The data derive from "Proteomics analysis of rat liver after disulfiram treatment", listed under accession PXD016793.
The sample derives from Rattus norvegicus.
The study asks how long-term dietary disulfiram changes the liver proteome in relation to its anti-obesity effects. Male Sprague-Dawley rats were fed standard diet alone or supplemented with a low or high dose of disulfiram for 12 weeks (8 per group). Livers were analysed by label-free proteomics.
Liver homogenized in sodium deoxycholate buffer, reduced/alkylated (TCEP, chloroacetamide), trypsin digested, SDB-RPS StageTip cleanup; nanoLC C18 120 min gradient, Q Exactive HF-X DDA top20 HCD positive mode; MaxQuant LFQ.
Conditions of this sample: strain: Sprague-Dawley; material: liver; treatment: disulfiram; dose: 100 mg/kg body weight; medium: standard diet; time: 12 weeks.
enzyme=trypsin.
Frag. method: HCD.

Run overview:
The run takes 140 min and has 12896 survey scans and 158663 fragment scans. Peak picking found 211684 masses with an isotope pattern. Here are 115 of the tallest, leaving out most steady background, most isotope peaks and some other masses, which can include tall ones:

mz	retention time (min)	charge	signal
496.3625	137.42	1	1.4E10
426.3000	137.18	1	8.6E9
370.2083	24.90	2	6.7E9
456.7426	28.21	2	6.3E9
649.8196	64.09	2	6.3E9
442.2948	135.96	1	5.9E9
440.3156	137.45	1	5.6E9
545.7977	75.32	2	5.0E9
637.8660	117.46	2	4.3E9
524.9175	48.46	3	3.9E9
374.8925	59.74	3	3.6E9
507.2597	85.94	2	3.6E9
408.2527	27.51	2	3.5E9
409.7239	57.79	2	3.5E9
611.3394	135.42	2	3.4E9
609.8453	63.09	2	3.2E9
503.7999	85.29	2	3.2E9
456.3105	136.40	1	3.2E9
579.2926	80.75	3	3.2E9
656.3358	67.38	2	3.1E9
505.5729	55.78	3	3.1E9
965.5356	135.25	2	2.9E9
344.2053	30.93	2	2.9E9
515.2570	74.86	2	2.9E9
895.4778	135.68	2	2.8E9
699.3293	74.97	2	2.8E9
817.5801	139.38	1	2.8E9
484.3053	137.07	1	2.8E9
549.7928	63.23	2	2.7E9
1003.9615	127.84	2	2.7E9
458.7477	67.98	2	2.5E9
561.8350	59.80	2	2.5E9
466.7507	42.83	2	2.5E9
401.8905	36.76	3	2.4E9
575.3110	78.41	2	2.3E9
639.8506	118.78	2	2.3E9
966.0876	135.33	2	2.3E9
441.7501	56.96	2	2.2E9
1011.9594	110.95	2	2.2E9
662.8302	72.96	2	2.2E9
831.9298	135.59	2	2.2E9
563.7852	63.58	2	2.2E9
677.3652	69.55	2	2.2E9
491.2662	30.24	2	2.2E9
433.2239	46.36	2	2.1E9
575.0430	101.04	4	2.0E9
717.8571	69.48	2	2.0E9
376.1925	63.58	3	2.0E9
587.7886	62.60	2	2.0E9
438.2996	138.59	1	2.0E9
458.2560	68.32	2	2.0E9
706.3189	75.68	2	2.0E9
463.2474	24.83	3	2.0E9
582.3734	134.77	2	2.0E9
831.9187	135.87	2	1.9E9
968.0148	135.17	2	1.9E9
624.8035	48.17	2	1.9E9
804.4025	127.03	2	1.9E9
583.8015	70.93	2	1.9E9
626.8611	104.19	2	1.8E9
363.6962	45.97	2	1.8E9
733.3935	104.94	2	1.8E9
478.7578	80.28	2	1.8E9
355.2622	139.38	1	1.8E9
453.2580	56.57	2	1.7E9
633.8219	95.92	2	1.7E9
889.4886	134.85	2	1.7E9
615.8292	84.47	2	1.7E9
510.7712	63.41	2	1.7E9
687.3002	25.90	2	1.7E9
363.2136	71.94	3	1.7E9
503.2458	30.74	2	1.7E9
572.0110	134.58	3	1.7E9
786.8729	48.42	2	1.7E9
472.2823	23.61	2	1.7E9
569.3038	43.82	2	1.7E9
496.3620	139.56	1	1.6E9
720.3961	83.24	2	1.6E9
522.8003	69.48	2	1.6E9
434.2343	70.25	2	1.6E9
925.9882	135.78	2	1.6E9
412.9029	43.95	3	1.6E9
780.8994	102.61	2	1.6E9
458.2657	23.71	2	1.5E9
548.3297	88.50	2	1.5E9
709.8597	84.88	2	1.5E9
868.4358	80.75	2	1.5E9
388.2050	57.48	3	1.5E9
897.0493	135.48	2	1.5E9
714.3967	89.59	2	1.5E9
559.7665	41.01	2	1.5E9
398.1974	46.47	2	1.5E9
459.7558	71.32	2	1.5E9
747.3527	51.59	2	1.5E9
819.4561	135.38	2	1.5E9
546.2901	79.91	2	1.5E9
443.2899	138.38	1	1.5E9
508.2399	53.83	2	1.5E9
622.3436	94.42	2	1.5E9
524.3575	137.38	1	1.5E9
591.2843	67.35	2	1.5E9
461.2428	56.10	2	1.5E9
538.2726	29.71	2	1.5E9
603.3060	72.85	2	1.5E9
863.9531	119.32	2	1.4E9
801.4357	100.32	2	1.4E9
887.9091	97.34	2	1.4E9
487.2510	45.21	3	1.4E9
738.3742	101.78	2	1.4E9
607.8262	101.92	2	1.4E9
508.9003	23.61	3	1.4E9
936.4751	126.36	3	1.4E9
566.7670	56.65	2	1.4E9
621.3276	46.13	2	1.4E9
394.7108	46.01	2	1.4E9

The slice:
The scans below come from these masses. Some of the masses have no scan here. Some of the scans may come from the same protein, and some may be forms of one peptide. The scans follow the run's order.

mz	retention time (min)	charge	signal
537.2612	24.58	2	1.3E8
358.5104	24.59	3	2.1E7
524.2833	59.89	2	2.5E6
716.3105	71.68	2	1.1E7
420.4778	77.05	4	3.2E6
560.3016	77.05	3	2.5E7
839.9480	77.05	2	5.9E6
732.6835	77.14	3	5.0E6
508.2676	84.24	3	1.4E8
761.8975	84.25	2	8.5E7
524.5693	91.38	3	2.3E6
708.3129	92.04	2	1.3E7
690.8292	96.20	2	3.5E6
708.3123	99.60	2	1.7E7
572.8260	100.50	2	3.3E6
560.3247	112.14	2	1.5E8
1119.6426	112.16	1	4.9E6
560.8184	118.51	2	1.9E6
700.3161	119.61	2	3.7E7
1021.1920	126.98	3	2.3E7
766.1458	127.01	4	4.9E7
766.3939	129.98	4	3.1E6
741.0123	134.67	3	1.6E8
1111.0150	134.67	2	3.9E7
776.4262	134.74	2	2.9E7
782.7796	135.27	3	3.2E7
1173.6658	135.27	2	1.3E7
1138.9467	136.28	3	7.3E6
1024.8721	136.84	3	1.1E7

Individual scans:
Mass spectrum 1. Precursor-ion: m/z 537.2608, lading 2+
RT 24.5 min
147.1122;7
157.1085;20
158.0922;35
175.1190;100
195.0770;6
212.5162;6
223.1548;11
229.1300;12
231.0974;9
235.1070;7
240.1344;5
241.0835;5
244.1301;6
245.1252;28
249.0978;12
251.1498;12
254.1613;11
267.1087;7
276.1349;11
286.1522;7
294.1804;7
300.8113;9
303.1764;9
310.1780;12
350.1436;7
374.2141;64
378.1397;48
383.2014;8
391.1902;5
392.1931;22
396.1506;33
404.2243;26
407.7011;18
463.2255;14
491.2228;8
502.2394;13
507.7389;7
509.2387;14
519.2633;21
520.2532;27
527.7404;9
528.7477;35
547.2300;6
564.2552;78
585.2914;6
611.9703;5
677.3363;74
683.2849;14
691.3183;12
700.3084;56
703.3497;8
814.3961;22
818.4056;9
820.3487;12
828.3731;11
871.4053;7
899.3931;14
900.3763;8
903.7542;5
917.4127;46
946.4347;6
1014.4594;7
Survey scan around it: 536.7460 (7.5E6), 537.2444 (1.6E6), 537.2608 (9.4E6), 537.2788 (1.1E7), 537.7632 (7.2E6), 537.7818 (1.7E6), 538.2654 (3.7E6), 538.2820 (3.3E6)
Rank 1: RPEMADQAR
Confidence: very strong
Source protein: Cytochrome P450 2D26 (Cyp2d26, P10634) (or a close relative)
Labelled peaks: {"175.1190": "y1", "374.2141": "y3", "700.3084": "b6", "917.4127": "y8", "528.7477": "parent-NH3²⁺", "158.0922": "y1-NH3", "245.1252": "y4²⁺", "157.1085": "y1-H2O", "683.2849": "b6-NH3", "899.3931": "b8", "691.3183": "y6", "229.1300": "y2-NH3", "820.3487": "y7", "254.1613": "b2", "828.3731": "b7", "900.3763": "y8-NH3", "383.2014": "b3", "871.4053": "a8", "585.2914": "b5"}

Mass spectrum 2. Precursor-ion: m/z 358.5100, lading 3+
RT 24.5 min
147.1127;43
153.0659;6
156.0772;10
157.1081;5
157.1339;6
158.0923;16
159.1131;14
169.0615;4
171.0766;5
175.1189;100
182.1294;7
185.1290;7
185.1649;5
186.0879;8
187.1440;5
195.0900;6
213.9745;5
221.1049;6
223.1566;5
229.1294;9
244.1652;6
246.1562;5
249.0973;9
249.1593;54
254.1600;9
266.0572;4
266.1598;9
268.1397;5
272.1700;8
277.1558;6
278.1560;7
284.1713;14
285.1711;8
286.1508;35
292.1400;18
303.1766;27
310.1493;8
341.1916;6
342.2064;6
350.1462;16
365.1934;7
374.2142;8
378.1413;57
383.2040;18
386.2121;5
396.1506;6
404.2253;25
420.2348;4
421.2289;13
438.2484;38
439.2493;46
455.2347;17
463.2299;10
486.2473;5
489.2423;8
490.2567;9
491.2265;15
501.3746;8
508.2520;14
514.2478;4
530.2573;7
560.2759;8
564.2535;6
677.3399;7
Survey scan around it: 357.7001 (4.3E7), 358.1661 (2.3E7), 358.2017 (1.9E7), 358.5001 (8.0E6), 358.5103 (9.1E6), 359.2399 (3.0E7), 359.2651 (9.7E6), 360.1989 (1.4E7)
The same neutral mass as scan 1, at another charge and at about the same time. The peaks in common include that scan's b2, b3, y1 and y3.
Rank 1: RPEMADQAR
Confidence: very strong
Source protein: Cytochrome P450 2D26 (Cyp2d26, P10634) (or a close relative)
Labelled peaks: {"175.1189": "y1", "383.2040": "b3", "158.0923": "y1-NH3", "229.1294": "y2-NH3", "254.1600": "b2", "374.2142": "y3", "489.2423": "y4", "560.2759": "y5", "365.1934": "b3-H2O", "157.1081": "y1-H2O", "246.1562": "y2", "486.2473": "a4", "514.2478": "b4"}

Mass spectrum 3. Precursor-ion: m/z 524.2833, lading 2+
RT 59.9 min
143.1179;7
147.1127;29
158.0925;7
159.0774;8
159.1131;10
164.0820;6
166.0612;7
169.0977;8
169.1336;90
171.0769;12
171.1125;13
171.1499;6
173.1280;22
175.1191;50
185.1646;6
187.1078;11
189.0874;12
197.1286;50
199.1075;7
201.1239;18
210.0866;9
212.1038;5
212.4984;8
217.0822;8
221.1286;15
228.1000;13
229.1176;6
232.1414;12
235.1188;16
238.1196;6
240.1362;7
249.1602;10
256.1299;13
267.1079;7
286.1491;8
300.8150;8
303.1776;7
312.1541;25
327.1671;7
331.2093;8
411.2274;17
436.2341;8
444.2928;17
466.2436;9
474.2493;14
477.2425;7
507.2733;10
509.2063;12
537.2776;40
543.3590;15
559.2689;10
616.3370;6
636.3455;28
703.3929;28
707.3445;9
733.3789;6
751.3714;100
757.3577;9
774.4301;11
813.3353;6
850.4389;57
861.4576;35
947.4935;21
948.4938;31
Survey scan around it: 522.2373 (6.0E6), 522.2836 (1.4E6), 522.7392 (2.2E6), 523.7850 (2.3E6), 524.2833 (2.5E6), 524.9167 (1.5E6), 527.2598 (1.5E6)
Rank 1: VSSAC[+57.0215]VLVGR
Confidence: very strong
Source protein: Protein FAM234A (Fam234a, Q5M7W6)
Labelled peaks: {"175.1191": "y1", "861.4576": "y8", "948.4938": "y9", "703.3929": "y6", "444.2928": "y4", "543.3590": "y5", "256.1299": "b3-H2O", "232.1414": "y2", "187.1078": "b2", "774.4301": "y7", "159.1131": "a2", "169.0977": "b2-H2O", "331.2093": "y3", "158.0925": "y1-NH3", "327.1671": "b4-H2O"}

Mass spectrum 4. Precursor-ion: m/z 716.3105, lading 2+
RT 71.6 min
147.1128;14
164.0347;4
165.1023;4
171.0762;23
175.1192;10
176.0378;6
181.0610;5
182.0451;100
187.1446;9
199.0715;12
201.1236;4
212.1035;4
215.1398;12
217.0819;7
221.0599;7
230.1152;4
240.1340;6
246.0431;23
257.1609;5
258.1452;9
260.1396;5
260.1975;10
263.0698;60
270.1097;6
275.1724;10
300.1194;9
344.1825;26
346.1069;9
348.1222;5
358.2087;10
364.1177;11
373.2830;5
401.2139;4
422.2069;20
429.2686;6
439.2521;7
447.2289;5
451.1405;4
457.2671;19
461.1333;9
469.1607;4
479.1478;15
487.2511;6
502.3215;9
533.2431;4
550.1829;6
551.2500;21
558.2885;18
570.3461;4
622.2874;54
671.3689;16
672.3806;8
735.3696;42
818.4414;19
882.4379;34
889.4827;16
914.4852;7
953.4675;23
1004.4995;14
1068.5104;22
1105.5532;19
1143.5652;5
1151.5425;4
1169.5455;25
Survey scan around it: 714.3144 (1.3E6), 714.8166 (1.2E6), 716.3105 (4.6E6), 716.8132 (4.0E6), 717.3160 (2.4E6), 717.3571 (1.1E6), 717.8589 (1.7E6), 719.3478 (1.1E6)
Rank 1: DM[+15.9949]TDAFLAEM[+15.9949]QK
Confidence: very strong
Source protein: Cytochrome P450 2D26 (Cyp2d26, P10634)
Labelled peaks: {"263.0698": "b2", "622.2874": "y5", "735.3696": "y6", "882.4379": "y7", "1169.5455": "y10", "953.4675": "y8", "1068.5104": "y9", "551.2500": "y4", "422.2069": "y3", "1105.5532": "y10-CH4SO", "818.4414": "y7-CH4SO", "558.2885": "y5-CH4SO", "671.3689": "y6-CH4SO", "889.4827": "y8-CH4SO", "479.1478": "b4", "1004.4995": "y9-CH4SO", "147.1128": "y1", "199.0715": "b2-CH4SO", "364.1177": "b3", "275.1724": "y2", "358.2087": "y3-CH4SO", "461.1333": "b4-H2O", "258.1452": "y2-NH3", "346.1069": "b3-H2O", "300.1194": "b3-CH4SO", "217.0819": "internal-TD", "550.1829": "b5", "487.2511": "y4-CH4SO", "257.1609": "y2-H2O", "348.1222": "internal-AEM[+15.9949]", "533.2431": "y4-H2O", "1151.5425": "y10-H2O"}

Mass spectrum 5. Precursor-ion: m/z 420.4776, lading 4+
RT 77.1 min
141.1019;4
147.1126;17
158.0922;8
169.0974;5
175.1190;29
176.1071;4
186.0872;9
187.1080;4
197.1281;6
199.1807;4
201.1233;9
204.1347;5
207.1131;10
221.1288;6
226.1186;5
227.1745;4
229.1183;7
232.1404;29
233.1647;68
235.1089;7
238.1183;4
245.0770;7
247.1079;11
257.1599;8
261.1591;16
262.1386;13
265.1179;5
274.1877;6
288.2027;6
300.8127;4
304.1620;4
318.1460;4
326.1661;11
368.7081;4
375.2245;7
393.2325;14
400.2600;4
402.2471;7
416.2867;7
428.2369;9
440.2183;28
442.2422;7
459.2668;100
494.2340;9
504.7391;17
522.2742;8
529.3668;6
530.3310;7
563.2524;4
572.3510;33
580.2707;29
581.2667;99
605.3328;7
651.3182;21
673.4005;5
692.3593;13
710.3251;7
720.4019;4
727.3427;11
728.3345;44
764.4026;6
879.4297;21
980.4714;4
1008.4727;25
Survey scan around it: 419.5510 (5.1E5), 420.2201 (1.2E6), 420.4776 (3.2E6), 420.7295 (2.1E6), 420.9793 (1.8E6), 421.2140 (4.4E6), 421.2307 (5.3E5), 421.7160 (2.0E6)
Rank 1: RVHEEIDEVIGQVR
Confidence: very strong
Source protein: Cytochrome P450 2D26 (Cyp2d26, P10634)
Labelled peaks: {"459.2668": "y4", "572.3510": "y5", "175.1190": "y1", "440.2183": "b7²⁺", "1008.4727": "b8", "651.3182": "b5", "879.4297": "b7", "504.7391": "b8²⁺", "393.2325": "b3", "326.1661": "b5²⁺", "522.2742": "b4", "257.1599": "y2-NH3", "158.0922": "y1-NH3", "442.2422": "y4-NH3", "375.2245": "b3-H2O", "402.2471": "y3", "274.1877": "y2", "764.4026": "b6", "980.4714": "a8"}

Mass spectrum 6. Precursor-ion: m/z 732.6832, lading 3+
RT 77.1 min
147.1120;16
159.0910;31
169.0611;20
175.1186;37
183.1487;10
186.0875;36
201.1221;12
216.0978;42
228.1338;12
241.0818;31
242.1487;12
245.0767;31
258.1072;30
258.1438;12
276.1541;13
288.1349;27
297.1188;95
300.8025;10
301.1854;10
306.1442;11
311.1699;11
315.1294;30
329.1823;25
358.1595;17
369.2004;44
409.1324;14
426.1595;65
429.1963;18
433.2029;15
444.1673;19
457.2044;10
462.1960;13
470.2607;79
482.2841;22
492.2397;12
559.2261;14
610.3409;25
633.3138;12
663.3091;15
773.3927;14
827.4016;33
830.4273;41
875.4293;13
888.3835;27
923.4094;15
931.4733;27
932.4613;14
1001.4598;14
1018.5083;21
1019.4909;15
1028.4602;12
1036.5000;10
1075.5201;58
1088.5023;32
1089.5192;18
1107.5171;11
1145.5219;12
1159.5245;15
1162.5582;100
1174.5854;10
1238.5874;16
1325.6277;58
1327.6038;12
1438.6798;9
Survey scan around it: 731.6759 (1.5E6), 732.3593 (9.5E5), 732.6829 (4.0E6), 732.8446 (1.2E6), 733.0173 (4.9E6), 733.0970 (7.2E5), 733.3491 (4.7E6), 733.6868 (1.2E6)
Rank 1: EGQEVSGALYSGSTGYQIGHR
Confidence: very strong
Source protein: Protein FAM234A (Fam234a, Q5M7W6)
Labelled peaks: {"1162.5582": "y11", "297.1188": "b3-H2O", "426.1595": "b4-H2O", "1075.5201": "y10", "1325.6277": "y12", "369.2004": "y3", "216.0978": "internal-SGA", "830.4273": "y7", "175.1186": "y1", "186.0875": "internal-GQ", "827.4016": "y16²⁺", "258.1072": "internal-QE", "315.1294": "b3", "931.4733": "y8", "329.1823": "internal-SGAL", "610.3409": "y5", "482.2841": "y4", "1018.5083": "y9", "169.0611": "b2-H2O", "444.1673": "b4", "663.3091": "y12²⁺", "773.3927": "y6", "932.4613": "y18-H2O²⁺", "242.1487": "internal-QI", "1145.5219": "y11-NH3", "1438.6798": "y13"}
Apparently also in the isolation window: GTFASLSELHC[+57.0215]DK (2+, m/z 732.84): y1 147.1120, b3 306.1442, y4 559.2261, y7 888.3835, y9 1088.5023

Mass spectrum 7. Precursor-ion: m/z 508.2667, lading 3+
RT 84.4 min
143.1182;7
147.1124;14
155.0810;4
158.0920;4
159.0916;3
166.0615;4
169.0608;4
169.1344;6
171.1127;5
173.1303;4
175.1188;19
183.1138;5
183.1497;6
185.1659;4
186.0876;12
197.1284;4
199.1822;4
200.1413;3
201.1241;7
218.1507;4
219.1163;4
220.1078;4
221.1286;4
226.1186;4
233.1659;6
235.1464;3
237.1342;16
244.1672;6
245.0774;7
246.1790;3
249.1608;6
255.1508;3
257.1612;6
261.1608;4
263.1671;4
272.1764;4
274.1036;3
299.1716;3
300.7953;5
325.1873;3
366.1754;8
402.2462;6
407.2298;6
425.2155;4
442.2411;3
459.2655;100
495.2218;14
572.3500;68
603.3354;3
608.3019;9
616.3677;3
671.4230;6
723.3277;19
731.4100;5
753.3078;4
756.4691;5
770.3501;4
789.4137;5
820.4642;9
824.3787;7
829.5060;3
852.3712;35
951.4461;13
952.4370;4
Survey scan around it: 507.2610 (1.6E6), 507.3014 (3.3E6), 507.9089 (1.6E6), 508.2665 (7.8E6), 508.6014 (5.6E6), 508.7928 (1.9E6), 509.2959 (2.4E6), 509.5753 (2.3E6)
Against scan 5, the neutral mass is about 156.10 Da lighter. The peaks in common include that scan's y1, y3, y4 and y5. Moved by the same mass: scan 5's b3 to 237.1342 (b2 here), b4 to 366.1754 (b3 here), b5 to 495.2218 (b4 here), b6 to 608.3019 (b5 here), b7 to 723.3277 (b6 here).
Rank 1: VHEEIDEVIGQVR
Confidence: very strong
Source protein: Cytochrome P450 2D26 (Cyp2d26, P10634)
Labelled peaks: {"459.2655": "y4", "572.3500": "y5", "852.3712": "b7", "175.1188": "y1", "723.3277": "b6", "237.1342": "b2", "495.2218": "b4", "951.4461": "b8", "186.0876": "internal-GQ", "608.3019": "b5", "366.1754": "b3", "245.0774": "internal-DE", "824.3787": "a7", "143.1182": "internal-IG-CO", "402.2462": "y3", "671.4230": "y6", "257.1612": "y2-NH3", "171.1127": "internal-IG", "158.0920": "y1-NH3", "442.2411": "y4-NH3", "299.1716": "internal-IGQ"}

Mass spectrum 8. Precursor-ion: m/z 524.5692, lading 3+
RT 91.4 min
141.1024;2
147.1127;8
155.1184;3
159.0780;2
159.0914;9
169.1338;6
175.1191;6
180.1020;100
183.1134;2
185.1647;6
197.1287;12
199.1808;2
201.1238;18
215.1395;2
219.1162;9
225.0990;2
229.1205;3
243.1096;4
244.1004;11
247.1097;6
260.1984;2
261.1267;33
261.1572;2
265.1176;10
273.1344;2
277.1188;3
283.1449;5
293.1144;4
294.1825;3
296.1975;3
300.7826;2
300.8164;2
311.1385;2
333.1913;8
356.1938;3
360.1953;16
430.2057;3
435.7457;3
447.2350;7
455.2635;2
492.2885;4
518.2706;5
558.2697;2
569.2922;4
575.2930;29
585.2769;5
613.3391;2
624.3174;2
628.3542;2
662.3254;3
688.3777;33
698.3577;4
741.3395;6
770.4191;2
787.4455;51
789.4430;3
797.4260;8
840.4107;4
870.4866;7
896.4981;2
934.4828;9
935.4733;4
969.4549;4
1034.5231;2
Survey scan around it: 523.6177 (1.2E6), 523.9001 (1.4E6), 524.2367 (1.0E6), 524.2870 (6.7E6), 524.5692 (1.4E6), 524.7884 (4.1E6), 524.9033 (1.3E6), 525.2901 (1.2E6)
Rank 1: YEYFEVGDHWAR
Confidence: strong
Source protein: Hepatocyte growth factor activator serine protease (Hgfac, F7ELL4)
Labelled peaks: {"265.1176": "a2", "159.0914": "W immonium", "175.1191": "y1", "741.3395": "y6", "569.2922": "y4", "840.4107": "y7", "293.1144": "b2", "969.4549": "y8"}
Apparently also in the isolation window: IM[+15.9949]VLGANWK (2+, m/z 524.29): y1 147.1127, b2 261.1267, y2 333.1913, b3 360.1953, y3 447.2350, y4 518.2706, y5 575.2930, y6 688.3777, y7 787.4455, y8 934.4828

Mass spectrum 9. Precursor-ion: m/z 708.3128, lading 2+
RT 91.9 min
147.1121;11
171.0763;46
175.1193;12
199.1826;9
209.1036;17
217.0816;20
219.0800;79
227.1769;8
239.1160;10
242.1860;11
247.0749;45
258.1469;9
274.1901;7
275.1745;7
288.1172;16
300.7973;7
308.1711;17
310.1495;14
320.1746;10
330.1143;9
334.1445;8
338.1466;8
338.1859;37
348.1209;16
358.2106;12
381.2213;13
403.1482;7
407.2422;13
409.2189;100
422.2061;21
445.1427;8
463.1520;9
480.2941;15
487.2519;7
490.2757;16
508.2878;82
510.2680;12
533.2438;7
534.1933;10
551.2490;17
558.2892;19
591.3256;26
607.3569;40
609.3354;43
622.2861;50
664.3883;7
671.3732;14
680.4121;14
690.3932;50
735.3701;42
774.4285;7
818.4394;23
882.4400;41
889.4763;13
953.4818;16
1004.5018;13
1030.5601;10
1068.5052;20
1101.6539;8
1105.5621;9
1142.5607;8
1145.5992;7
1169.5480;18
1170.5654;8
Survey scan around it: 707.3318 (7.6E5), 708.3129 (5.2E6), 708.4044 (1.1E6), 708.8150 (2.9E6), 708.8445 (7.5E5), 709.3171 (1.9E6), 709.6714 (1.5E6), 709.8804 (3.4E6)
Relative to scan 4, the neutral mass is about 16.00 Da lighter. The peaks in common include scan 4's y3, y4, y5, y6, y7, y8, y9 and y10. Shifted by that mass: scan 4's b2 to 247.0749, b3 to 348.1209, b4 to 463.1520, b5 to 534.1933.
Rank 1: DMTDAFLAEM[+15.9949]QK
Confidence: very strong
Source protein: Cytochrome P450 2D26 (Cyp2d26, P10634)
Labelled peaks: {"219.0800": "a2", "622.2861": "y5", "247.0749": "b2", "735.3701": "y6", "882.4400": "y7", "818.4394": "y7-CH4SO", "422.2061": "y3", "1068.5052": "y9", "558.2892": "y5-CH4SO", "1169.5480": "y10", "551.2490": "y4", "348.1209": "b3", "288.1172": "internal-TDA", "953.4818": "y8", "671.3732": "y6-CH4SO", "1004.5018": "y9-CH4SO", "889.4763": "y8-CH4SO", "358.2106": "y3-CH4SO", "147.1121": "y1", "534.1933": "b5", "258.1469": "y2-NH3", "330.1143": "b3-H2O", "463.1520": "b4", "445.1427": "b4-H2O", "533.2438": "y4-H2O", "275.1745": "y2", "487.2519": "y4-CH4SO"}

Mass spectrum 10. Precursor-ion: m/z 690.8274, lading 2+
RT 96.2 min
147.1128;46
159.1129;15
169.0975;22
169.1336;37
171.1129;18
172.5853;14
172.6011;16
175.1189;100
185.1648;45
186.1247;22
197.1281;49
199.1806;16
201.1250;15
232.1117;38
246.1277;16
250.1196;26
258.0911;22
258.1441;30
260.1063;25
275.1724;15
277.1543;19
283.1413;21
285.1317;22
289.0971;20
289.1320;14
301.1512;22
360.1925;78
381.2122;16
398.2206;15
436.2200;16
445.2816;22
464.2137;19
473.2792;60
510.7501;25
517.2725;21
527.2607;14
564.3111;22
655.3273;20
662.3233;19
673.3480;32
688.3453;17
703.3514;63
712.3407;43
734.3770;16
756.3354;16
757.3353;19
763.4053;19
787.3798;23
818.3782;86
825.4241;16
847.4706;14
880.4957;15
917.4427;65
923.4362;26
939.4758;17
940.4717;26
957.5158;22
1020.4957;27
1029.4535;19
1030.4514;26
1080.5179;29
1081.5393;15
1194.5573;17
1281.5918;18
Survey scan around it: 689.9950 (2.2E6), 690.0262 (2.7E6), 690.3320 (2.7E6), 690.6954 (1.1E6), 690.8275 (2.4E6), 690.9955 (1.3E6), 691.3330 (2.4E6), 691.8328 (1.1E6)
Rank 1: VSNYVDWINDR
Confidence: strong
Source protein: Hepatocyte growth factor activator serine protease (Hgfac, F7ELL4)
Labelled peaks: {"175.1189": "y1", "818.3782": "y6", "917.4427": "y7", "703.3514": "y5", "1080.5179": "y8", "301.1512": "b3", "169.0975": "b2-H2O", "283.1413": "b3-H2O", "517.2725": "y4", "464.2137": "b4", "1281.5918": "y10", "1194.5573": "y9", "436.2200": "a4", "159.1129": "a2"}
Apparently also in the isolation window: HFIEQGINVC[+57.0215]LC[+57.0215]QSYAK (3+, m/z 689.67): y1 147.1128, y3 381.2122, b3 398.2206, b4 527.2607, b6 712.3407, y6 756.3354, b7 825.4241, y8 1029.4535

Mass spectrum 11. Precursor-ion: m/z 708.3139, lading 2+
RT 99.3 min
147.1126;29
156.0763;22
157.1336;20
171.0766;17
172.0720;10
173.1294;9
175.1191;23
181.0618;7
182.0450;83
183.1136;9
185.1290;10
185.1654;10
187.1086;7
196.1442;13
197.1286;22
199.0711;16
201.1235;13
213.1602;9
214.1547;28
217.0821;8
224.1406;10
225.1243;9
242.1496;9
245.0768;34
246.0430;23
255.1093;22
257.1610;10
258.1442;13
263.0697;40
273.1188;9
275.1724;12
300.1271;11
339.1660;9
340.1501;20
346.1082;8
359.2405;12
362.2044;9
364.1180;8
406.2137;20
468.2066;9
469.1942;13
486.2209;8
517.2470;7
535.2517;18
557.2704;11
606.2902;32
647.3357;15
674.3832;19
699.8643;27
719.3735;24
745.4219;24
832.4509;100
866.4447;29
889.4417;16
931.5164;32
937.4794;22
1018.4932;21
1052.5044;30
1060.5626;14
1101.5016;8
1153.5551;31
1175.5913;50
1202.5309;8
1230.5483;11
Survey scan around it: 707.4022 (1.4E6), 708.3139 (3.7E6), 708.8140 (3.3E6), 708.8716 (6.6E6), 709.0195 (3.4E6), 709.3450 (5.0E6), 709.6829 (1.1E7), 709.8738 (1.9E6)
Against scan 4, the neutral mass is about 15.99 Da lighter. The peaks in common include scan 4's b2, b3, y1 and y2. Shifted by that mass: scan 4's y3 to 406.2137, y4 to 535.2517, y5 to 606.2902, y6 to 719.3735, y7 to 866.4447.
Rank 1: DM[+15.9949]TDAFLAEMQK
Confidence: very strong
Source protein: Cytochrome P450 2D26 (Cyp2d26, P10634)
Labelled peaks: {"263.0697": "b2", "606.2902": "y5", "1153.5551": "y10", "1052.5044": "y9", "866.4447": "y7", "147.1126": "y1", "719.3735": "y6", "937.4794": "y8", "406.2137": "y3", "535.2517": "y4", "199.0711": "b2-CH4SO", "258.1442": "y2-NH3", "275.1724": "y2", "257.1610": "y2-H2O", "364.1180": "b3", "346.1082": "b3-H2O", "517.2470": "y4-H2O"}
Apparently also in the isolation window: QLDEVSASIDALR (2+, m/z 708.87): y1 175.1191, b2 242.1496, y3 359.2405, b4 486.2209, y6 674.3832, y7 745.4219, y8 832.4509, y9 931.5164, y10 1060.5626, y11 1175.5913

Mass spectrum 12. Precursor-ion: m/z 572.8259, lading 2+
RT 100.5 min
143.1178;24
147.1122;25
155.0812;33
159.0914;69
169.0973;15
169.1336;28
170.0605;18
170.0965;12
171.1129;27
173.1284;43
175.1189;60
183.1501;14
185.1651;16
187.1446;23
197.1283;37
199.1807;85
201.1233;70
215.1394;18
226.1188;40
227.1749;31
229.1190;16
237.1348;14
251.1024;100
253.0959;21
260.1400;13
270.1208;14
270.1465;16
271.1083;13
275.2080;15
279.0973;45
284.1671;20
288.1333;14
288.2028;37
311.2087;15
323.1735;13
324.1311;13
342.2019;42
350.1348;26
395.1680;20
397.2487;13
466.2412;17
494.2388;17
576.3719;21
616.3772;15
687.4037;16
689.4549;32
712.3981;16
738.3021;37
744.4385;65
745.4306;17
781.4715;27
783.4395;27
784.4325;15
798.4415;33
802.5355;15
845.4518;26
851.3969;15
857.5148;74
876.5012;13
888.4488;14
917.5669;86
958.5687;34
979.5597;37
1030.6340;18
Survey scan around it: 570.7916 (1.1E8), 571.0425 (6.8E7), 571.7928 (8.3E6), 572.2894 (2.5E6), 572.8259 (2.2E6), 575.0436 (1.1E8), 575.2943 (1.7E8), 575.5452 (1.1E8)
Rank 1: WTLGATQVLR
Confidence: very strong
Source protein: Protein FAM234A (Fam234a, Q5M7W6)
Labelled peaks: {"857.5148": "y8", "159.0914": "W immonium", "744.4385": "y7", "175.1189": "y1", "288.2028": "y2", "958.5687": "y9", "616.3772": "y5", "270.1208": "b2-H2O", "288.1333": "b2", "260.1400": "a2"}

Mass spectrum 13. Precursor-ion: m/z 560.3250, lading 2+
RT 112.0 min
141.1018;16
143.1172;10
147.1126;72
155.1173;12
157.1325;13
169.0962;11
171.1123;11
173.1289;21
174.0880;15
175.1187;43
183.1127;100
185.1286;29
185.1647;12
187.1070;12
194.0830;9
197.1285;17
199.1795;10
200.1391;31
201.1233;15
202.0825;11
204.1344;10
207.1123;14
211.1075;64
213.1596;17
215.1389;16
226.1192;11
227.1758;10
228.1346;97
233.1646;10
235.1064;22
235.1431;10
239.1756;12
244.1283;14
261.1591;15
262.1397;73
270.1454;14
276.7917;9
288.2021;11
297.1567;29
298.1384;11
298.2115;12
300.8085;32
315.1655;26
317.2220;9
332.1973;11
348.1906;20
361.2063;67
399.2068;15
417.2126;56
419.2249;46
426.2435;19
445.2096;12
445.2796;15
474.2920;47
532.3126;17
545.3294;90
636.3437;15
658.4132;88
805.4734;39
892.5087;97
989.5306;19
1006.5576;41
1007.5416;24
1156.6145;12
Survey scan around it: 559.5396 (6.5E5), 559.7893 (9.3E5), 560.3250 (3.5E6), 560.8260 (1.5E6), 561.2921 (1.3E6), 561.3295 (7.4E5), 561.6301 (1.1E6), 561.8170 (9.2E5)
Rank 1: LNSFIALVDK
Confidence: very strong
Source protein: Cytochrome P450 2D26 (Cyp2d26, P10634)
Labelled peaks: {"228.1346": "b2", "892.5087": "y8", "545.3294": "y5", "658.4132": "y6", "262.1397": "y2", "147.1126": "y1", "361.2063": "y3", "211.1075": "b2-NH3", "474.2920": "y4", "1006.5576": "y9", "200.1391": "a2", "297.1567": "b3-H2O", "185.1286": "internal-IA", "315.1655": "b3", "235.1064": "internal-SF", "348.1906": "internal-SFI", "989.5306": "y9-NH3", "213.1596": "internal-LV", "174.0880": "internal-NS-CO", "445.2796": "internal-FIAL", "261.1591": "internal-FI", "244.1283": "y2-H2O", "207.1123": "internal-SF-CO", "157.1325": "internal-IA-CO", "445.2096": "b4-NH3", "185.1647": "internal-LV-CO", "298.2115": "internal-IAL", "298.1384": "b3-NH3", "202.0825": "internal-NS", "332.1973": "internal-FIA", "233.1646": "internal-FI-CO"}

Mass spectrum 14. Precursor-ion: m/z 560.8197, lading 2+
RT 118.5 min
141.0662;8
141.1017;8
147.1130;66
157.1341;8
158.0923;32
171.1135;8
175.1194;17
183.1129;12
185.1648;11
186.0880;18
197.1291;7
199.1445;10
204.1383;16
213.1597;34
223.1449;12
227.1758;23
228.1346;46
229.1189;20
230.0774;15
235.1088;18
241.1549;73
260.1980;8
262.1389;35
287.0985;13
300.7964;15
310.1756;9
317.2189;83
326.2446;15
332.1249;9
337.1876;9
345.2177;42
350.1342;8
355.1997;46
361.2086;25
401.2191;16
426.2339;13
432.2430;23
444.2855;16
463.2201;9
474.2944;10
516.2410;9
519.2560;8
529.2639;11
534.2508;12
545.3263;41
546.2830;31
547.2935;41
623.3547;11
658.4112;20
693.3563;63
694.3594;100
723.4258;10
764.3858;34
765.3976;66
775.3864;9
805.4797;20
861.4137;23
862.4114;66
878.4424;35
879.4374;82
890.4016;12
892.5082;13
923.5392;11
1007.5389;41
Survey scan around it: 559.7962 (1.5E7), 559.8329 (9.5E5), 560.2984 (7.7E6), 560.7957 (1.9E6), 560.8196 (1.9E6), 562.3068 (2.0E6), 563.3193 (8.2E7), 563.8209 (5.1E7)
Compared with scan 13, this peptide measures about 0.99 Da heavier. Shared peaks include scan 13's y1, y2, y3, y4, y5, y6 and y8. Shifted by that mass: that scan's b2 to 229.1189, y9 to 1007.5389.
Rank 1: LN[+0.9840]SFIALVDK
Confidence: strong
Source protein: Cytochrome P450 2D26 (Cyp2d26, P10634)
Labelled peaks: {"147.1130": "y1", "1007.5389": "y9", "545.3263": "y5", "262.1389": "y2", "361.2086": "y3", "229.1189": "b2", "805.4797": "y7", "658.4112": "y6", "892.5082": "y8", "474.2944": "y4", "463.2201": "b4"}

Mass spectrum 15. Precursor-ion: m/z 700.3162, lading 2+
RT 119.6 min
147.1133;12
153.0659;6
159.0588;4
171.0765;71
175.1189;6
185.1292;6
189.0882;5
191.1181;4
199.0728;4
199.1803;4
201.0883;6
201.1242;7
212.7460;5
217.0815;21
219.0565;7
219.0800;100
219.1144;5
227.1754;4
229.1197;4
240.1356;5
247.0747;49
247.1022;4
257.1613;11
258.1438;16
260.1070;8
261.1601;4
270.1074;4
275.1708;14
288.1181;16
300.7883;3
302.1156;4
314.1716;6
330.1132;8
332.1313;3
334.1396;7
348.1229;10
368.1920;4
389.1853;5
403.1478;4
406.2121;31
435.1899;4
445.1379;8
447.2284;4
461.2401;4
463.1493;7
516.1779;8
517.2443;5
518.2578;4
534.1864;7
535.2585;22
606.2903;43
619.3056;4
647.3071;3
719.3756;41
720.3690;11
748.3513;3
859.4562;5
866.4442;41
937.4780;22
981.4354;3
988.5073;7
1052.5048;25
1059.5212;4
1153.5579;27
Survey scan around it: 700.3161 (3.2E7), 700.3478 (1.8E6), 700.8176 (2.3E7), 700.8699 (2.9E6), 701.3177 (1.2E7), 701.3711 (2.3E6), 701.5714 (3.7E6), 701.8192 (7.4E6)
Relative to scan 9, this peptide measures about 15.99 Da lighter. Shared peaks include scan 9's b2, b3, b4, b5, y1 and y2. Moved by the same mass: scan 9's y3 to 406.2121, y4 to 535.2585, y5 to 606.2903, y6 to 719.3756, y7 to 866.4442.
Rank 1: DMTDAFLAEMQK
Confidence: very strong
Source protein: Cytochrome P450 2D26 (Cyp2d26, P10634)
Labelled peaks: {"219.0800": "a2", "247.0747": "b2", "606.2903": "y5", "866.4442": "y7", "719.3756": "y6", "406.2121": "y3", "1153.5579": "y10", "1052.5048": "y9", "937.4780": "y8", "535.2585": "y4", "217.0815": "internal-TD", "258.1438": "y2-NH3", "288.1181": "internal-TDA", "275.1708": "y2", "147.1133": "y1", "257.1613": "y2-H2O", "348.1229": "b3", "260.1070": "internal-MQ", "516.1779": "b5-H2O", "330.1132": "b3-H2O", "445.1379": "b4-H2O", "463.1493": "b4", "334.1396": "internal-DAF", "534.1864": "b5", "185.1292": "internal-LA", "201.0883": "internal-AE", "314.1716": "internal-LAE", "189.0882": "internal-TD-CO", "219.1144": "internal-AF", "389.1853": "y3-NH3", "517.2443": "y4-H2O", "435.1899": "internal-TDAF", "270.1074": "internal-TDA-H2O", "261.1601": "internal-FL", "191.1181": "internal-AF-CO", "461.2401": "internal-FLAE", "199.0728": "internal-TD-H2O"}

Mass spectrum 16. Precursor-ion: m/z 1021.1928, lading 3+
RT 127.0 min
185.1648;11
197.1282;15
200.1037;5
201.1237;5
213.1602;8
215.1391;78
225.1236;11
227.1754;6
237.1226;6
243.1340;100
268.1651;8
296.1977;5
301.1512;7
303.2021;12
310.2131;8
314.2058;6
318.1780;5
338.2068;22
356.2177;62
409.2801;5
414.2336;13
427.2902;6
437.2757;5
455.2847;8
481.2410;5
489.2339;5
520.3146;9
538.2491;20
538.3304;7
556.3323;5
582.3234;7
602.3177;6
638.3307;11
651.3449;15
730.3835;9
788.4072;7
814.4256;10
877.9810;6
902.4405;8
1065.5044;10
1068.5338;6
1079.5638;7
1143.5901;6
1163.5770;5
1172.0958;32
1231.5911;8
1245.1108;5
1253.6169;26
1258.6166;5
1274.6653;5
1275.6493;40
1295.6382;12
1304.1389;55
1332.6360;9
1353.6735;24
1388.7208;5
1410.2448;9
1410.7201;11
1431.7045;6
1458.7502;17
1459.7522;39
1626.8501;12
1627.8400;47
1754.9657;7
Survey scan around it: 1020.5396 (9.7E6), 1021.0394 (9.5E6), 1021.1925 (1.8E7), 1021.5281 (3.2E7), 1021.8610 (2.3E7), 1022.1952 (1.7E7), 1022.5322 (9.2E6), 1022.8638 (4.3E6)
Rank 1: ELLVTYGEDTADRPLLPIYNHLGYGNK
Confidence: very strong
Source protein: Cytochrome P450 2D26 (Cyp2d26, P10634)
Labelled peaks: {"243.1340": "b2", "215.1391": "a2", "356.2177": "b3", "1304.1389": "y23²⁺", "1275.6493": "y11", "1172.0958": "y21²⁺", "1253.6169": "y22²⁺", "1353.6735": "y24²⁺", "338.2068": "b3-H2O", "651.3449": "y6", "1295.6382": "y23-NH3²⁺", "185.1648": "internal-LV-CO", "638.3307": "y11²⁺", "225.1236": "b2-H2O", "1065.5044": "y9", "1410.2448": "y25²⁺", "455.2847": "b4", "213.1602": "internal-LV", "902.4405": "y8", "788.4072": "y7", "301.1512": "y3-NH3", "1754.9657": "y15", "538.3304": "b5-H2O", "877.9810": "y15²⁺", "427.2902": "a4", "1143.5901": "y20²⁺", "227.1754": "internal-LL", "314.2058": "internal-LVT", "437.2757": "b4-H2O", "201.1237": "internal-VT", "1163.5770": "y21-NH3²⁺", "296.1977": "internal-LVT-H2O", "556.3323": "b5", "1245.1108": "y22-NH3²⁺", "318.1780": "y3", "1258.6166": "y11-NH3", "481.2410": "y4", "1388.7208": "y12"}

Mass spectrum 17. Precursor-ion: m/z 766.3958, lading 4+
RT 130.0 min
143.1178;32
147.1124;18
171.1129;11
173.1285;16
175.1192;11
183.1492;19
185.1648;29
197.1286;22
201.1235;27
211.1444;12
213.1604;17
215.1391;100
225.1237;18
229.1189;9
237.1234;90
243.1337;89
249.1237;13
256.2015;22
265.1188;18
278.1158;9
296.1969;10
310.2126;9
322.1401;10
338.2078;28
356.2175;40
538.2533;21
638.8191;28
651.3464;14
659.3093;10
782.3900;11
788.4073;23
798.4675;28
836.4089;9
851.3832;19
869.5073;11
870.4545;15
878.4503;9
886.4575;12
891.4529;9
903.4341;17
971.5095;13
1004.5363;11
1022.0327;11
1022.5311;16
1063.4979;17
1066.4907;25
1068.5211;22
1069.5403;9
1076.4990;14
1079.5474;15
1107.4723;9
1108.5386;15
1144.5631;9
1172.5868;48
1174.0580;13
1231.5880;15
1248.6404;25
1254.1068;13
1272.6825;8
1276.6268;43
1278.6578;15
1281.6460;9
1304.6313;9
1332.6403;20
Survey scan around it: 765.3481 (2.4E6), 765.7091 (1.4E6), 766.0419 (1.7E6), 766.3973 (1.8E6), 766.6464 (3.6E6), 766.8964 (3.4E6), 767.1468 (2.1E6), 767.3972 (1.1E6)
Compared with scan 16, the neutral mass is about 1.00 Da heavier. Shared peaks include scan 16's b2, b3, y6 and y7. Shifted by that mass, divided by the ion's charge: that scan's y8 to 903.4341, y9 to 1066.4907, y11 to 1276.6268, y11²⁺ to 638.8191, y21²⁺ to 1172.5868.
Rank 1: ELLVTYGEDTADRPLLPIYN[+0.9840]HLGYGNK
Confidence: very strong
Source protein: Cytochrome P450 2D26 (Cyp2d26, P10634)
Labelled peaks: {"215.1391": "a2", "237.1234": "internal-TY-CO", "243.1337": "b2", "1172.5868": "y21²⁺", "1276.6268": "y11", "356.2175": "b3", "143.1178": "internal-LG-CO", "185.1648": "internal-LV-CO", "638.8191": "y11²⁺", "338.2078": "b3-H2O", "201.1235": "internal-VT", "1066.4907": "y9", "788.4073": "y7", "538.2533": "y5", "183.1492": "internal-PL-CO", "147.1124": "y1", "265.1188": "internal-TY", "225.1237": "b2-H2O", "903.4341": "y8", "213.1604": "internal-LV", "1022.5311": "y18²⁺ isotope", "173.1285": "internal-VT-CO", "1079.5474": "y19²⁺", "651.3464": "y6", "971.5095": "y17²⁺", "1254.1068": "y22²⁺", "211.1444": "internal-PL", "171.1129": "internal-LG", "1022.0327": "y18²⁺", "322.1401": "internal-TYG", "1304.6313": "y23²⁺", "836.4089": "y22³⁺"}

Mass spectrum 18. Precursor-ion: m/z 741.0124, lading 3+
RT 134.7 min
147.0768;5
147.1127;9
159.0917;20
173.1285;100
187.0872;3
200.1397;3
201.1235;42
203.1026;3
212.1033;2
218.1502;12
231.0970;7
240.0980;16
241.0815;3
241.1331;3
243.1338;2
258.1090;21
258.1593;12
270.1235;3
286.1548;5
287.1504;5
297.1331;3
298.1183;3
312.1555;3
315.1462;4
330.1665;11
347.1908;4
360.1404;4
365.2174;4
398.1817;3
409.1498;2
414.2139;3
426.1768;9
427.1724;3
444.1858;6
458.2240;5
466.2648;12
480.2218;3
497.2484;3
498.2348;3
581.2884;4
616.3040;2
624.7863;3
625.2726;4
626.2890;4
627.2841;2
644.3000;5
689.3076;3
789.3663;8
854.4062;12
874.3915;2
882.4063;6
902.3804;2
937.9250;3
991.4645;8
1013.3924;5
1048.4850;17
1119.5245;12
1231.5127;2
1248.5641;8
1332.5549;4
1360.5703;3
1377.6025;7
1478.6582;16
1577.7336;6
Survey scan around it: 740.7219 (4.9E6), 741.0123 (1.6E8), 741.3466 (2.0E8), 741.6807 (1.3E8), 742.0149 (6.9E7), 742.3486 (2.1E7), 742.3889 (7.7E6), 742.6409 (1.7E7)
Rank 1: SLEQWVTEEAGHLC[+57.0215]DTFAK
Confidence: very strong
Source protein: Cytochrome P450 2D26 (Cyp2d26, P10634)
Labelled peaks: {"173.1285": "a2", "201.1235": "b2", "258.1090": "internal-EQ", "159.0917": "W immonium", "1048.4850": "y9", "240.0980": "internal-EQ-H2O", "1478.6582": "y13", "1119.5245": "y10", "218.1502": "y2", "466.2648": "y4", "854.4062": "y7", "258.1593": "internal-WV-CO", "330.1665": "b3", "426.1768": "internal-EQW-H2O", "147.1127": "y1", "1248.5641": "y11", "991.4645": "y8", "789.3663": "y14²⁺", "1377.6025": "y12", "231.0970": "internal-TE", "882.4063": "y15²⁺", "1577.7336": "y14", "444.1858": "internal-EQW", "286.1548": "internal-WV", "287.1504": "internal-QW-CO", "644.3000": "b5", "458.2240": "b4", "626.2890": "b5-H2O", "360.1404": "internal-TEE", "315.1462": "internal-QW", "365.2174": "y3", "581.2884": "y5", "312.1555": "b3-H2O", "203.1026": "internal-TE-CO", "689.3076": "y12²⁺", "624.7863": "y11²⁺", "937.9250": "y16-NH3²⁺", "414.2139": "internal-QWV", "200.1397": "y2-H2O", "1360.5703": "y12-NH3", "243.1338": "internal-LE", "616.3040": "a5"}

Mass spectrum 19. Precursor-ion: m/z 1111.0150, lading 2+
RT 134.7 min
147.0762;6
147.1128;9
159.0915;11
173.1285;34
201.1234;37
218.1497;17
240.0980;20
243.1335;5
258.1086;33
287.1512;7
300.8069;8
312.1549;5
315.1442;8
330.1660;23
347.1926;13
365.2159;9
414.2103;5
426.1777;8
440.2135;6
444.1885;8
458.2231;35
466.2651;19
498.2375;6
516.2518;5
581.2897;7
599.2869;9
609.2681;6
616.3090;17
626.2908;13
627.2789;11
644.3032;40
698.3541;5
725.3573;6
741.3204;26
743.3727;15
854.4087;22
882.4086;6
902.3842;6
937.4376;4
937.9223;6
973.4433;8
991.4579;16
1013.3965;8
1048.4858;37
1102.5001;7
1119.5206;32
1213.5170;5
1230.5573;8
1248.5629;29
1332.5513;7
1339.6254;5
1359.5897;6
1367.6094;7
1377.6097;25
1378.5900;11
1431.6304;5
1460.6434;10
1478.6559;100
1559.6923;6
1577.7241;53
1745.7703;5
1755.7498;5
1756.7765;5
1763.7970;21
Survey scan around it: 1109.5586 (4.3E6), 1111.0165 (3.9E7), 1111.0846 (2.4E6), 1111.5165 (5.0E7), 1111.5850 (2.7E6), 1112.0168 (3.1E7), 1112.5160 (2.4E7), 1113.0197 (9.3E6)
The same neutral mass as scan 18, in a different charge state and at about the same time. Recurring here: that scan's y8, y9, y10, y11, y12, y13, y14 and y15²⁺.
Rank 1: SLEQWVTEEAGHLC[+57.0215]DTFAK
Confidence: very strong
Source protein: Cytochrome P450 2D26 (Cyp2d26, P10634)
Labelled peaks: {"1478.6559": "y13", "1577.7241": "y14", "644.3032": "b5", "1048.4858": "y9", "201.1234": "b2", "458.2231": "b4", "173.1285": "a2", "258.1086": "internal-EQ", "1119.5206": "y10", "1248.5629": "y11", "741.3204": "y6", "1377.6097": "y12", "330.1660": "b3", "854.4087": "y7", "1763.7970": "y15", "240.0980": "internal-EQ-H2O", "466.2651": "y4", "218.1497": "y2", "616.3090": "a5", "991.4579": "y8", "743.3727": "b6", "626.2908": "b5-H2O", "159.0915": "W immonium", "627.2789": "b5-NH3", "1460.6434": "y13-H2O", "147.1128": "y1", "365.2159": "y3", "444.1885": "internal-EQW", "1230.5573": "b11", "426.1777": "internal-EQW-H2O", "315.1442": "internal-QW", "581.2897": "y5", "287.1512": "internal-QW-CO", "1102.5001": "b9", "1367.6094": "b12", "725.3573": "b6-H2O", "1359.5897": "y12-H2O", "1559.6923": "y14-H2O", "882.4086": "y15²⁺", "440.2135": "b4-H2O", "937.9223": "y16-NH3²⁺", "1339.6254": "a12", "243.1335": "internal-LE", "1755.7498": "b15", "312.1549": "b3-H2O", "1745.7703": "y15-H2O", "414.2103": "internal-QWV", "1213.5170": "b11-NH3", "937.4376": "y16-H2O²⁺"}

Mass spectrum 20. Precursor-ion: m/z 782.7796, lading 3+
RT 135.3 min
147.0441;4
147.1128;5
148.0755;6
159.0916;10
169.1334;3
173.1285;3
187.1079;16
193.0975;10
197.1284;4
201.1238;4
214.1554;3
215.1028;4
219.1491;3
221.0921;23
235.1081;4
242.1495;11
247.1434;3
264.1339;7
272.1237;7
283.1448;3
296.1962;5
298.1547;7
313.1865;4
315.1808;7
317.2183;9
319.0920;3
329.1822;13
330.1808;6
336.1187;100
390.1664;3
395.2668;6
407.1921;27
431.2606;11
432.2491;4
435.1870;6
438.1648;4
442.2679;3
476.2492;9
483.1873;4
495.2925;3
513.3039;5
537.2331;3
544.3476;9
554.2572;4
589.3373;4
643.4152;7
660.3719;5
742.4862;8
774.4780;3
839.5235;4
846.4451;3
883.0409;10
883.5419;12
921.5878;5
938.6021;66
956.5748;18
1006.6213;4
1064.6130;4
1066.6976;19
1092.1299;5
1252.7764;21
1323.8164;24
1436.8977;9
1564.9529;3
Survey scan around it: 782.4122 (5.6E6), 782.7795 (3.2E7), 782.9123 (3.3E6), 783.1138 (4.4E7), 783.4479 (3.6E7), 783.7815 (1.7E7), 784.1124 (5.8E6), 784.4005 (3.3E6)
Rank 1: YGDVFSLQIAWKPVVVINGLK
Confidence: very strong
Source protein: Cytochrome P450 2D26 (Cyp2d26, P10634)
Labelled peaks: {"336.1187": "b3", "938.6021": "y9", "407.1921": "a4", "1323.8164": "y12", "221.0921": "b2", "1252.7764": "y11", "1066.6976": "y10", "956.5748": "y17²⁺", "187.1079": "internal-DV-CO", "329.1822": "internal-SLQ", "883.5419": "y16²⁺ isotope", "431.2606": "y4", "242.1495": "internal-LQ", "883.0409": "y16²⁺", "193.0975": "a2", "159.0916": "W immonium", "476.2492": "internal-FSLQ", "1436.8977": "y13", "544.3476": "y5", "317.2183": "y3", "742.4862": "y7", "643.4152": "y6", "272.1237": "internal-GDV", "315.1808": "internal-WK", "395.2668": "internal-PVVV", "435.1870": "b4", "1092.1299": "y20²⁺", "147.1128": "y1", "296.1962": "internal-PVV", "235.1081": "internal-FS", "839.5235": "y15²⁺", "313.1865": "internal-QIA", "201.1238": "internal-SL", "197.1284": "internal-PV", "215.1028": "internal-DV", "173.1285": "internal-SL-CO", "442.2679": "internal-SLQI", "169.1334": "internal-PV-CO", "219.1491": "internal-VF-CO", "1564.9529": "y14", "214.1554": "internal-LQ-CO", "247.1434": "internal-VF"}

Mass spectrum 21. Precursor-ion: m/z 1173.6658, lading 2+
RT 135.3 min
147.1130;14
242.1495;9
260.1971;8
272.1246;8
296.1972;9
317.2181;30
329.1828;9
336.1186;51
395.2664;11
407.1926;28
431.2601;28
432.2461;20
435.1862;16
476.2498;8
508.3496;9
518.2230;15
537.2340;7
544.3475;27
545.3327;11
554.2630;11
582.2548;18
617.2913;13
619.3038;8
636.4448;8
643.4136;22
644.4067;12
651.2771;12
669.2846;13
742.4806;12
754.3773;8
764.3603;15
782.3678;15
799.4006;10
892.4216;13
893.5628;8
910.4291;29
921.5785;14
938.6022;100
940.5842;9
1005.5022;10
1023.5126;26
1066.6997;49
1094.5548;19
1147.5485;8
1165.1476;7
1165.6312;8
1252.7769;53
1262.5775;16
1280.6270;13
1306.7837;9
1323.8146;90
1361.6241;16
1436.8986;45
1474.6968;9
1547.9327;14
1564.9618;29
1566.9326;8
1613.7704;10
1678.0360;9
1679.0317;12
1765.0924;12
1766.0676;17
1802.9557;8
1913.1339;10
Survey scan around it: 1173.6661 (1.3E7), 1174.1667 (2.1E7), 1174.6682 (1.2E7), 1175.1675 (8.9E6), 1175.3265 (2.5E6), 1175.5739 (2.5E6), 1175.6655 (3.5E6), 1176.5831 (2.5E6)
The same neutral mass as scan 20, at another charge and at about the same time. Recurring here: scan 20's y6, y7, y9, y10, y11, y12, y13 and y14.
Rank 1: YGDVFSLQIAWKPVVVINGLK
Confidence: very strong
Source protein: Cytochrome P450 2D26 (Cyp2d26, P10634)
Labelled peaks: {"938.6022": "y9", "1323.8146": "y12", "1252.7769": "y11", "336.1186": "b3", "1066.6997": "y10", "1436.8986": "y13", "317.2181": "y3", "910.4291": "b8", "1564.9618": "y14", "407.1926": "a4", "431.2601": "y4", "544.3475": "y5", "1023.5126": "b9", "643.4136": "y6", "1094.5548": "b10", "582.2548": "b5", "435.1862": "b4", "782.3678": "b7", "764.3603": "b7-H2O", "1547.9327": "y14-NH3", "921.5785": "y9-NH3", "147.1130": "y1", "669.2846": "b6", "892.4216": "b8-H2O", "1280.6270": "b11", "1679.0317": "y15 isotope", "742.4806": "y7", "651.2771": "b6-H2O", "554.2630": "a5", "395.2664": "internal-PVVV", "1005.5022": "b9-H2O", "508.3496": "internal-PVVVI", "242.1495": "internal-LQ", "1678.0360": "y15", "296.1972": "internal-PVV", "1306.7837": "y12-NH3", "329.1828": "internal-SLQ", "754.3773": "a7", "272.1246": "internal-GDV", "476.2498": "internal-FSLQ", "260.1971": "y2", "1165.1476": "parent-NH3²⁺"}

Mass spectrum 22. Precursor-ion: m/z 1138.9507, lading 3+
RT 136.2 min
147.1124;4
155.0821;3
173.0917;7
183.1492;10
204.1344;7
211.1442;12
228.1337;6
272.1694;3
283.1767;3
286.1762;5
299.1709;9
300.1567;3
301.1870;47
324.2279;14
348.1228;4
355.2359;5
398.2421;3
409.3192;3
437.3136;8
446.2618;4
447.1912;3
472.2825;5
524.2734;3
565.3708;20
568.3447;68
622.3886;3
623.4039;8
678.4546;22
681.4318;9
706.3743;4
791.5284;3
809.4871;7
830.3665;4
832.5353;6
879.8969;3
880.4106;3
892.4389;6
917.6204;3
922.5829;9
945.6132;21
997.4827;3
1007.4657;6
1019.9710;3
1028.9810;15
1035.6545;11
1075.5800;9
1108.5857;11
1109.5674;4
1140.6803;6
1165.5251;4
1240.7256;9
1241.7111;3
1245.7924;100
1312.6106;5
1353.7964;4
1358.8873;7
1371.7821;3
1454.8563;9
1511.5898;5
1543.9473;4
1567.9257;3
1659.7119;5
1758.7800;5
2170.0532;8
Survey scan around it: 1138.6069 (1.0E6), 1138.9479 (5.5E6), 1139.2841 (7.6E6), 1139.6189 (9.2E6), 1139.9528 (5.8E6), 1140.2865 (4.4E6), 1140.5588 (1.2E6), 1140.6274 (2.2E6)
Rank 1: TLKESFGEDTGFM[+15.9949]AEVLNAIPILLQIPGLPGK
Confidence: very strong
Source protein: Cytochrome P450 2D26 (Cyp2d26, P10634)
Labelled peaks: {"1245.7924": "y12", "568.3447": "y6", "301.1870": "y3", "678.4546": "internal-PILLQI", "565.3708": "internal-PILLQ", "1028.9810": "b19²⁺", "324.2279": "internal-IPI", "211.1442": "internal-IP", "1035.6545": "y10", "183.1492": "internal-IP-CO", "681.4318": "y7", "299.1709": "internal-LNA", "922.5829": "y9", "623.4039": "y12²⁺", "437.3136": "internal-IPIL", "2170.0532": "b20", "809.4871": "y8", "1358.8873": "y13", "204.1344": "y2", "1007.4657": "b9", "228.1337": "internal-LN", "892.4389": "b8", "355.2359": "internal-LLQ", "472.2825": "b4", "1659.7119": "b15", "1312.6106": "b12", "1758.7800": "b16", "1543.9473": "y15", "147.1124": "y1", "1165.5251": "b11", "706.3743": "b6", "348.1228": "internal-M[+15.9949]AE", "830.3665": "b15²⁺", "300.1567": "internal-AEV", "1019.9710": "b19-H2O²⁺", "283.1767": "y3-H2O", "155.0821": "internal-PG", "398.2421": "internal-VLNA", "447.1912": "internal-M[+15.9949]AEV", "879.8969": "b16²⁺"}

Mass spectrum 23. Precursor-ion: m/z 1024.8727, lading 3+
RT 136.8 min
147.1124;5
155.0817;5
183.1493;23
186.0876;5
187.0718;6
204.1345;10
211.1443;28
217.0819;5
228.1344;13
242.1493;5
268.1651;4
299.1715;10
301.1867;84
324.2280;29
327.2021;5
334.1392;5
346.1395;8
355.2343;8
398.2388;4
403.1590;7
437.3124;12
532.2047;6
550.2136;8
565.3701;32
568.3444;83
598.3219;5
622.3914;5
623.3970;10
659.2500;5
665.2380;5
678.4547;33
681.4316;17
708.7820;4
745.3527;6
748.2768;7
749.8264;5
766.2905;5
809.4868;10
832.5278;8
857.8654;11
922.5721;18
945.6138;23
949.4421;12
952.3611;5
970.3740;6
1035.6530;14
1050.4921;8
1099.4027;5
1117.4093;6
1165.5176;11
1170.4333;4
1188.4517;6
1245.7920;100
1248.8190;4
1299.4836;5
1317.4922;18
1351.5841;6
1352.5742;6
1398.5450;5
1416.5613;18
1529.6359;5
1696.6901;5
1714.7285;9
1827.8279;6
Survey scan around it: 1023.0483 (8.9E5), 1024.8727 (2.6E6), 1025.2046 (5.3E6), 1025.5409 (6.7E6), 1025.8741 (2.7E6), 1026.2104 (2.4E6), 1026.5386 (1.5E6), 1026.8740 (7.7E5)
Compared with scan 22, this peptide measures about 342.23 Da lighter. Shared peaks include that scan's y3, y6, y7, y8, y9, y10, y12 and y12²⁺. Shifted by that mass: scan 22's b8 to 550.2136 (b5 here), b9 to 665.2380 (b6 here), b12 to 970.3740 (b9 here), b15 to 1317.4922 (b12 here), b16 to 1416.5613 (b13 here).
Rank 1: ESFGEDTGFM[+15.9949]AEVLNAIPILLQIPGLPGK
Confidence: very strong
Source protein: Cytochrome P450 2D26 (Cyp2d26, P10634)
Labelled peaks: {"1245.7920": "y12", "301.1867": "y3", "568.3444": "y6", "678.4547": "internal-PILLQI", "565.3701": "internal-PILLQ", "324.2280": "internal-IPI", "211.1443": "internal-IP", "183.1493": "internal-IP-CO", "922.5721": "y9", "1317.4922": "b12", "1416.5613": "b13", "681.4316": "y7", "1035.6530": "y10", "228.1344": "internal-LN", "437.3124": "internal-IPIL", "623.3970": "y12²⁺", "204.1345": "y2", "299.1715": "internal-LNA", "809.4868": "y8", "1714.7285": "b16", "355.2343": "internal-LLQ", "346.1395": "b3-H2O", "550.2136": "b5", "748.2768": "b7-H2O", "403.1590": "b4-H2O", "1117.4093": "b10", "187.0718": "internal-GE", "970.3740": "b9", "1827.8279": "b17", "1188.4517": "b11", "532.2047": "b5-H2O", "1398.5450": "b13-H2O", "147.1124": "y1", "327.2021": "internal-VLN", "952.3611": "b9-H2O", "242.1493": "internal-LQ", "1299.4836": "b12-H2O", "1529.6359": "b14", "155.0817": "internal-PG", "334.1392": "internal-FGE", "665.2380": "b6", "217.0819": "b2", "1099.4027": "b10-H2O", "186.0876": "internal-NA", "766.2905": "b7", "268.1651": "internal-IPG", "398.2388": "internal-VLNA", "1170.4333": "b11-H2O"}

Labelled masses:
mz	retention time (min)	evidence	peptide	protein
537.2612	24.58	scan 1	RPEMADQAR	Cyp2d26 (or a close relative)
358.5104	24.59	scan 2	RPEMADQAR	Cyp2d26 (or a close relative)
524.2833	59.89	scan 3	VSSAC[+57.0215]VLVGR	Fam234a
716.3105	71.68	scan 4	DM[+15.9949]TDAFLAEM[+15.9949]QK	Cyp2d26
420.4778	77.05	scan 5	RVHEEIDEVIGQVR	Cyp2d26
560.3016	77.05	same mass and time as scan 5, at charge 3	RVHEEIDEVIGQVR	Cyp2d26
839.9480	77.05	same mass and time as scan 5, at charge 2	RVHEEIDEVIGQVR	Cyp2d26
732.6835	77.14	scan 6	EGQEVSGALYSGSTGYQIGHR	Fam234a
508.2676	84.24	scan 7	VHEEIDEVIGQVR	Cyp2d26
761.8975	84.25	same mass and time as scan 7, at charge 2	VHEEIDEVIGQVR	Cyp2d26
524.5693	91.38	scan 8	YEYFEVGDHWAR	Hgfac
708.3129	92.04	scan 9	DMTDAFLAEM[+15.9949]QK	Cyp2d26
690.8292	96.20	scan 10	VSNYVDWINDR	Hgfac
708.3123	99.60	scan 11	DM[+15.9949]TDAFLAEMQK	Cyp2d26
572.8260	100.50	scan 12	WTLGATQVLR	Fam234a
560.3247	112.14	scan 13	LNSFIALVDK	Cyp2d26
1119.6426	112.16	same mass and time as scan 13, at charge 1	LNSFIALVDK	Cyp2d26
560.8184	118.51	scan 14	LN[+0.9840]SFIALVDK	Cyp2d26
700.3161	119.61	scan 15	DMTDAFLAEMQK	Cyp2d26
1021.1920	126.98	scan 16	ELLVTYGEDTADRPLLPIYNHLGYGNK	Cyp2d26
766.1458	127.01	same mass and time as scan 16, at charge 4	ELLVTYGEDTADRPLLPIYNHLGYGNK	Cyp2d26
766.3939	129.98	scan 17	ELLVTYGEDTADRPLLPIYN[+0.9840]HLGYGNK	Cyp2d26
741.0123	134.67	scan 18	SLEQWVTEEAGHLC[+57.0215]DTFAK	Cyp2d26
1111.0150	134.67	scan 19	SLEQWVTEEAGHLC[+57.0215]DTFAK	Cyp2d26
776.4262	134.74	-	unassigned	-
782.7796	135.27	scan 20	YGDVFSLQIAWKPVVVINGLK	Cyp2d26
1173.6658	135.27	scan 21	YGDVFSLQIAWKPVVVINGLK	Cyp2d26
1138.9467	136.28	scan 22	TLKESFGEDTGFM[+15.9949]AEVLNAIPILLQIPGLPGK	Cyp2d26
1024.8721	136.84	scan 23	ESFGEDTGFM[+15.9949]AEVLNAIPILLQIPGLPGK	Cyp2d26

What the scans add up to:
- Scans 1, 2, 4, 5, 7, 9, 11, 13, 14, 15, 16, 17, 18, 19, 20, 21, 22 and 23: 10 peptides of Cytochrome P450 2D26 (Cyp2d26, P10634). These scans cover residues 68-88, 92-118, 151-169, 211-242, 247-256, 273-284 and 333-355 of its 500 residues. 1 of the peptides could also come from a close relative.
- Scans 3, 6 and 12: 3 peptides of Protein FAM234A (Fam234a, Q5M7W6). These scans cover residues 172-181, 233-253 and 362-371 of its 552 residues.
- Scans 8 and 10: 2 peptides of Hepatocyte growth factor activator serine protease (Hgfac, F7ELL4). These scans cover residues 243-254 and 670-680 of its 691 residues.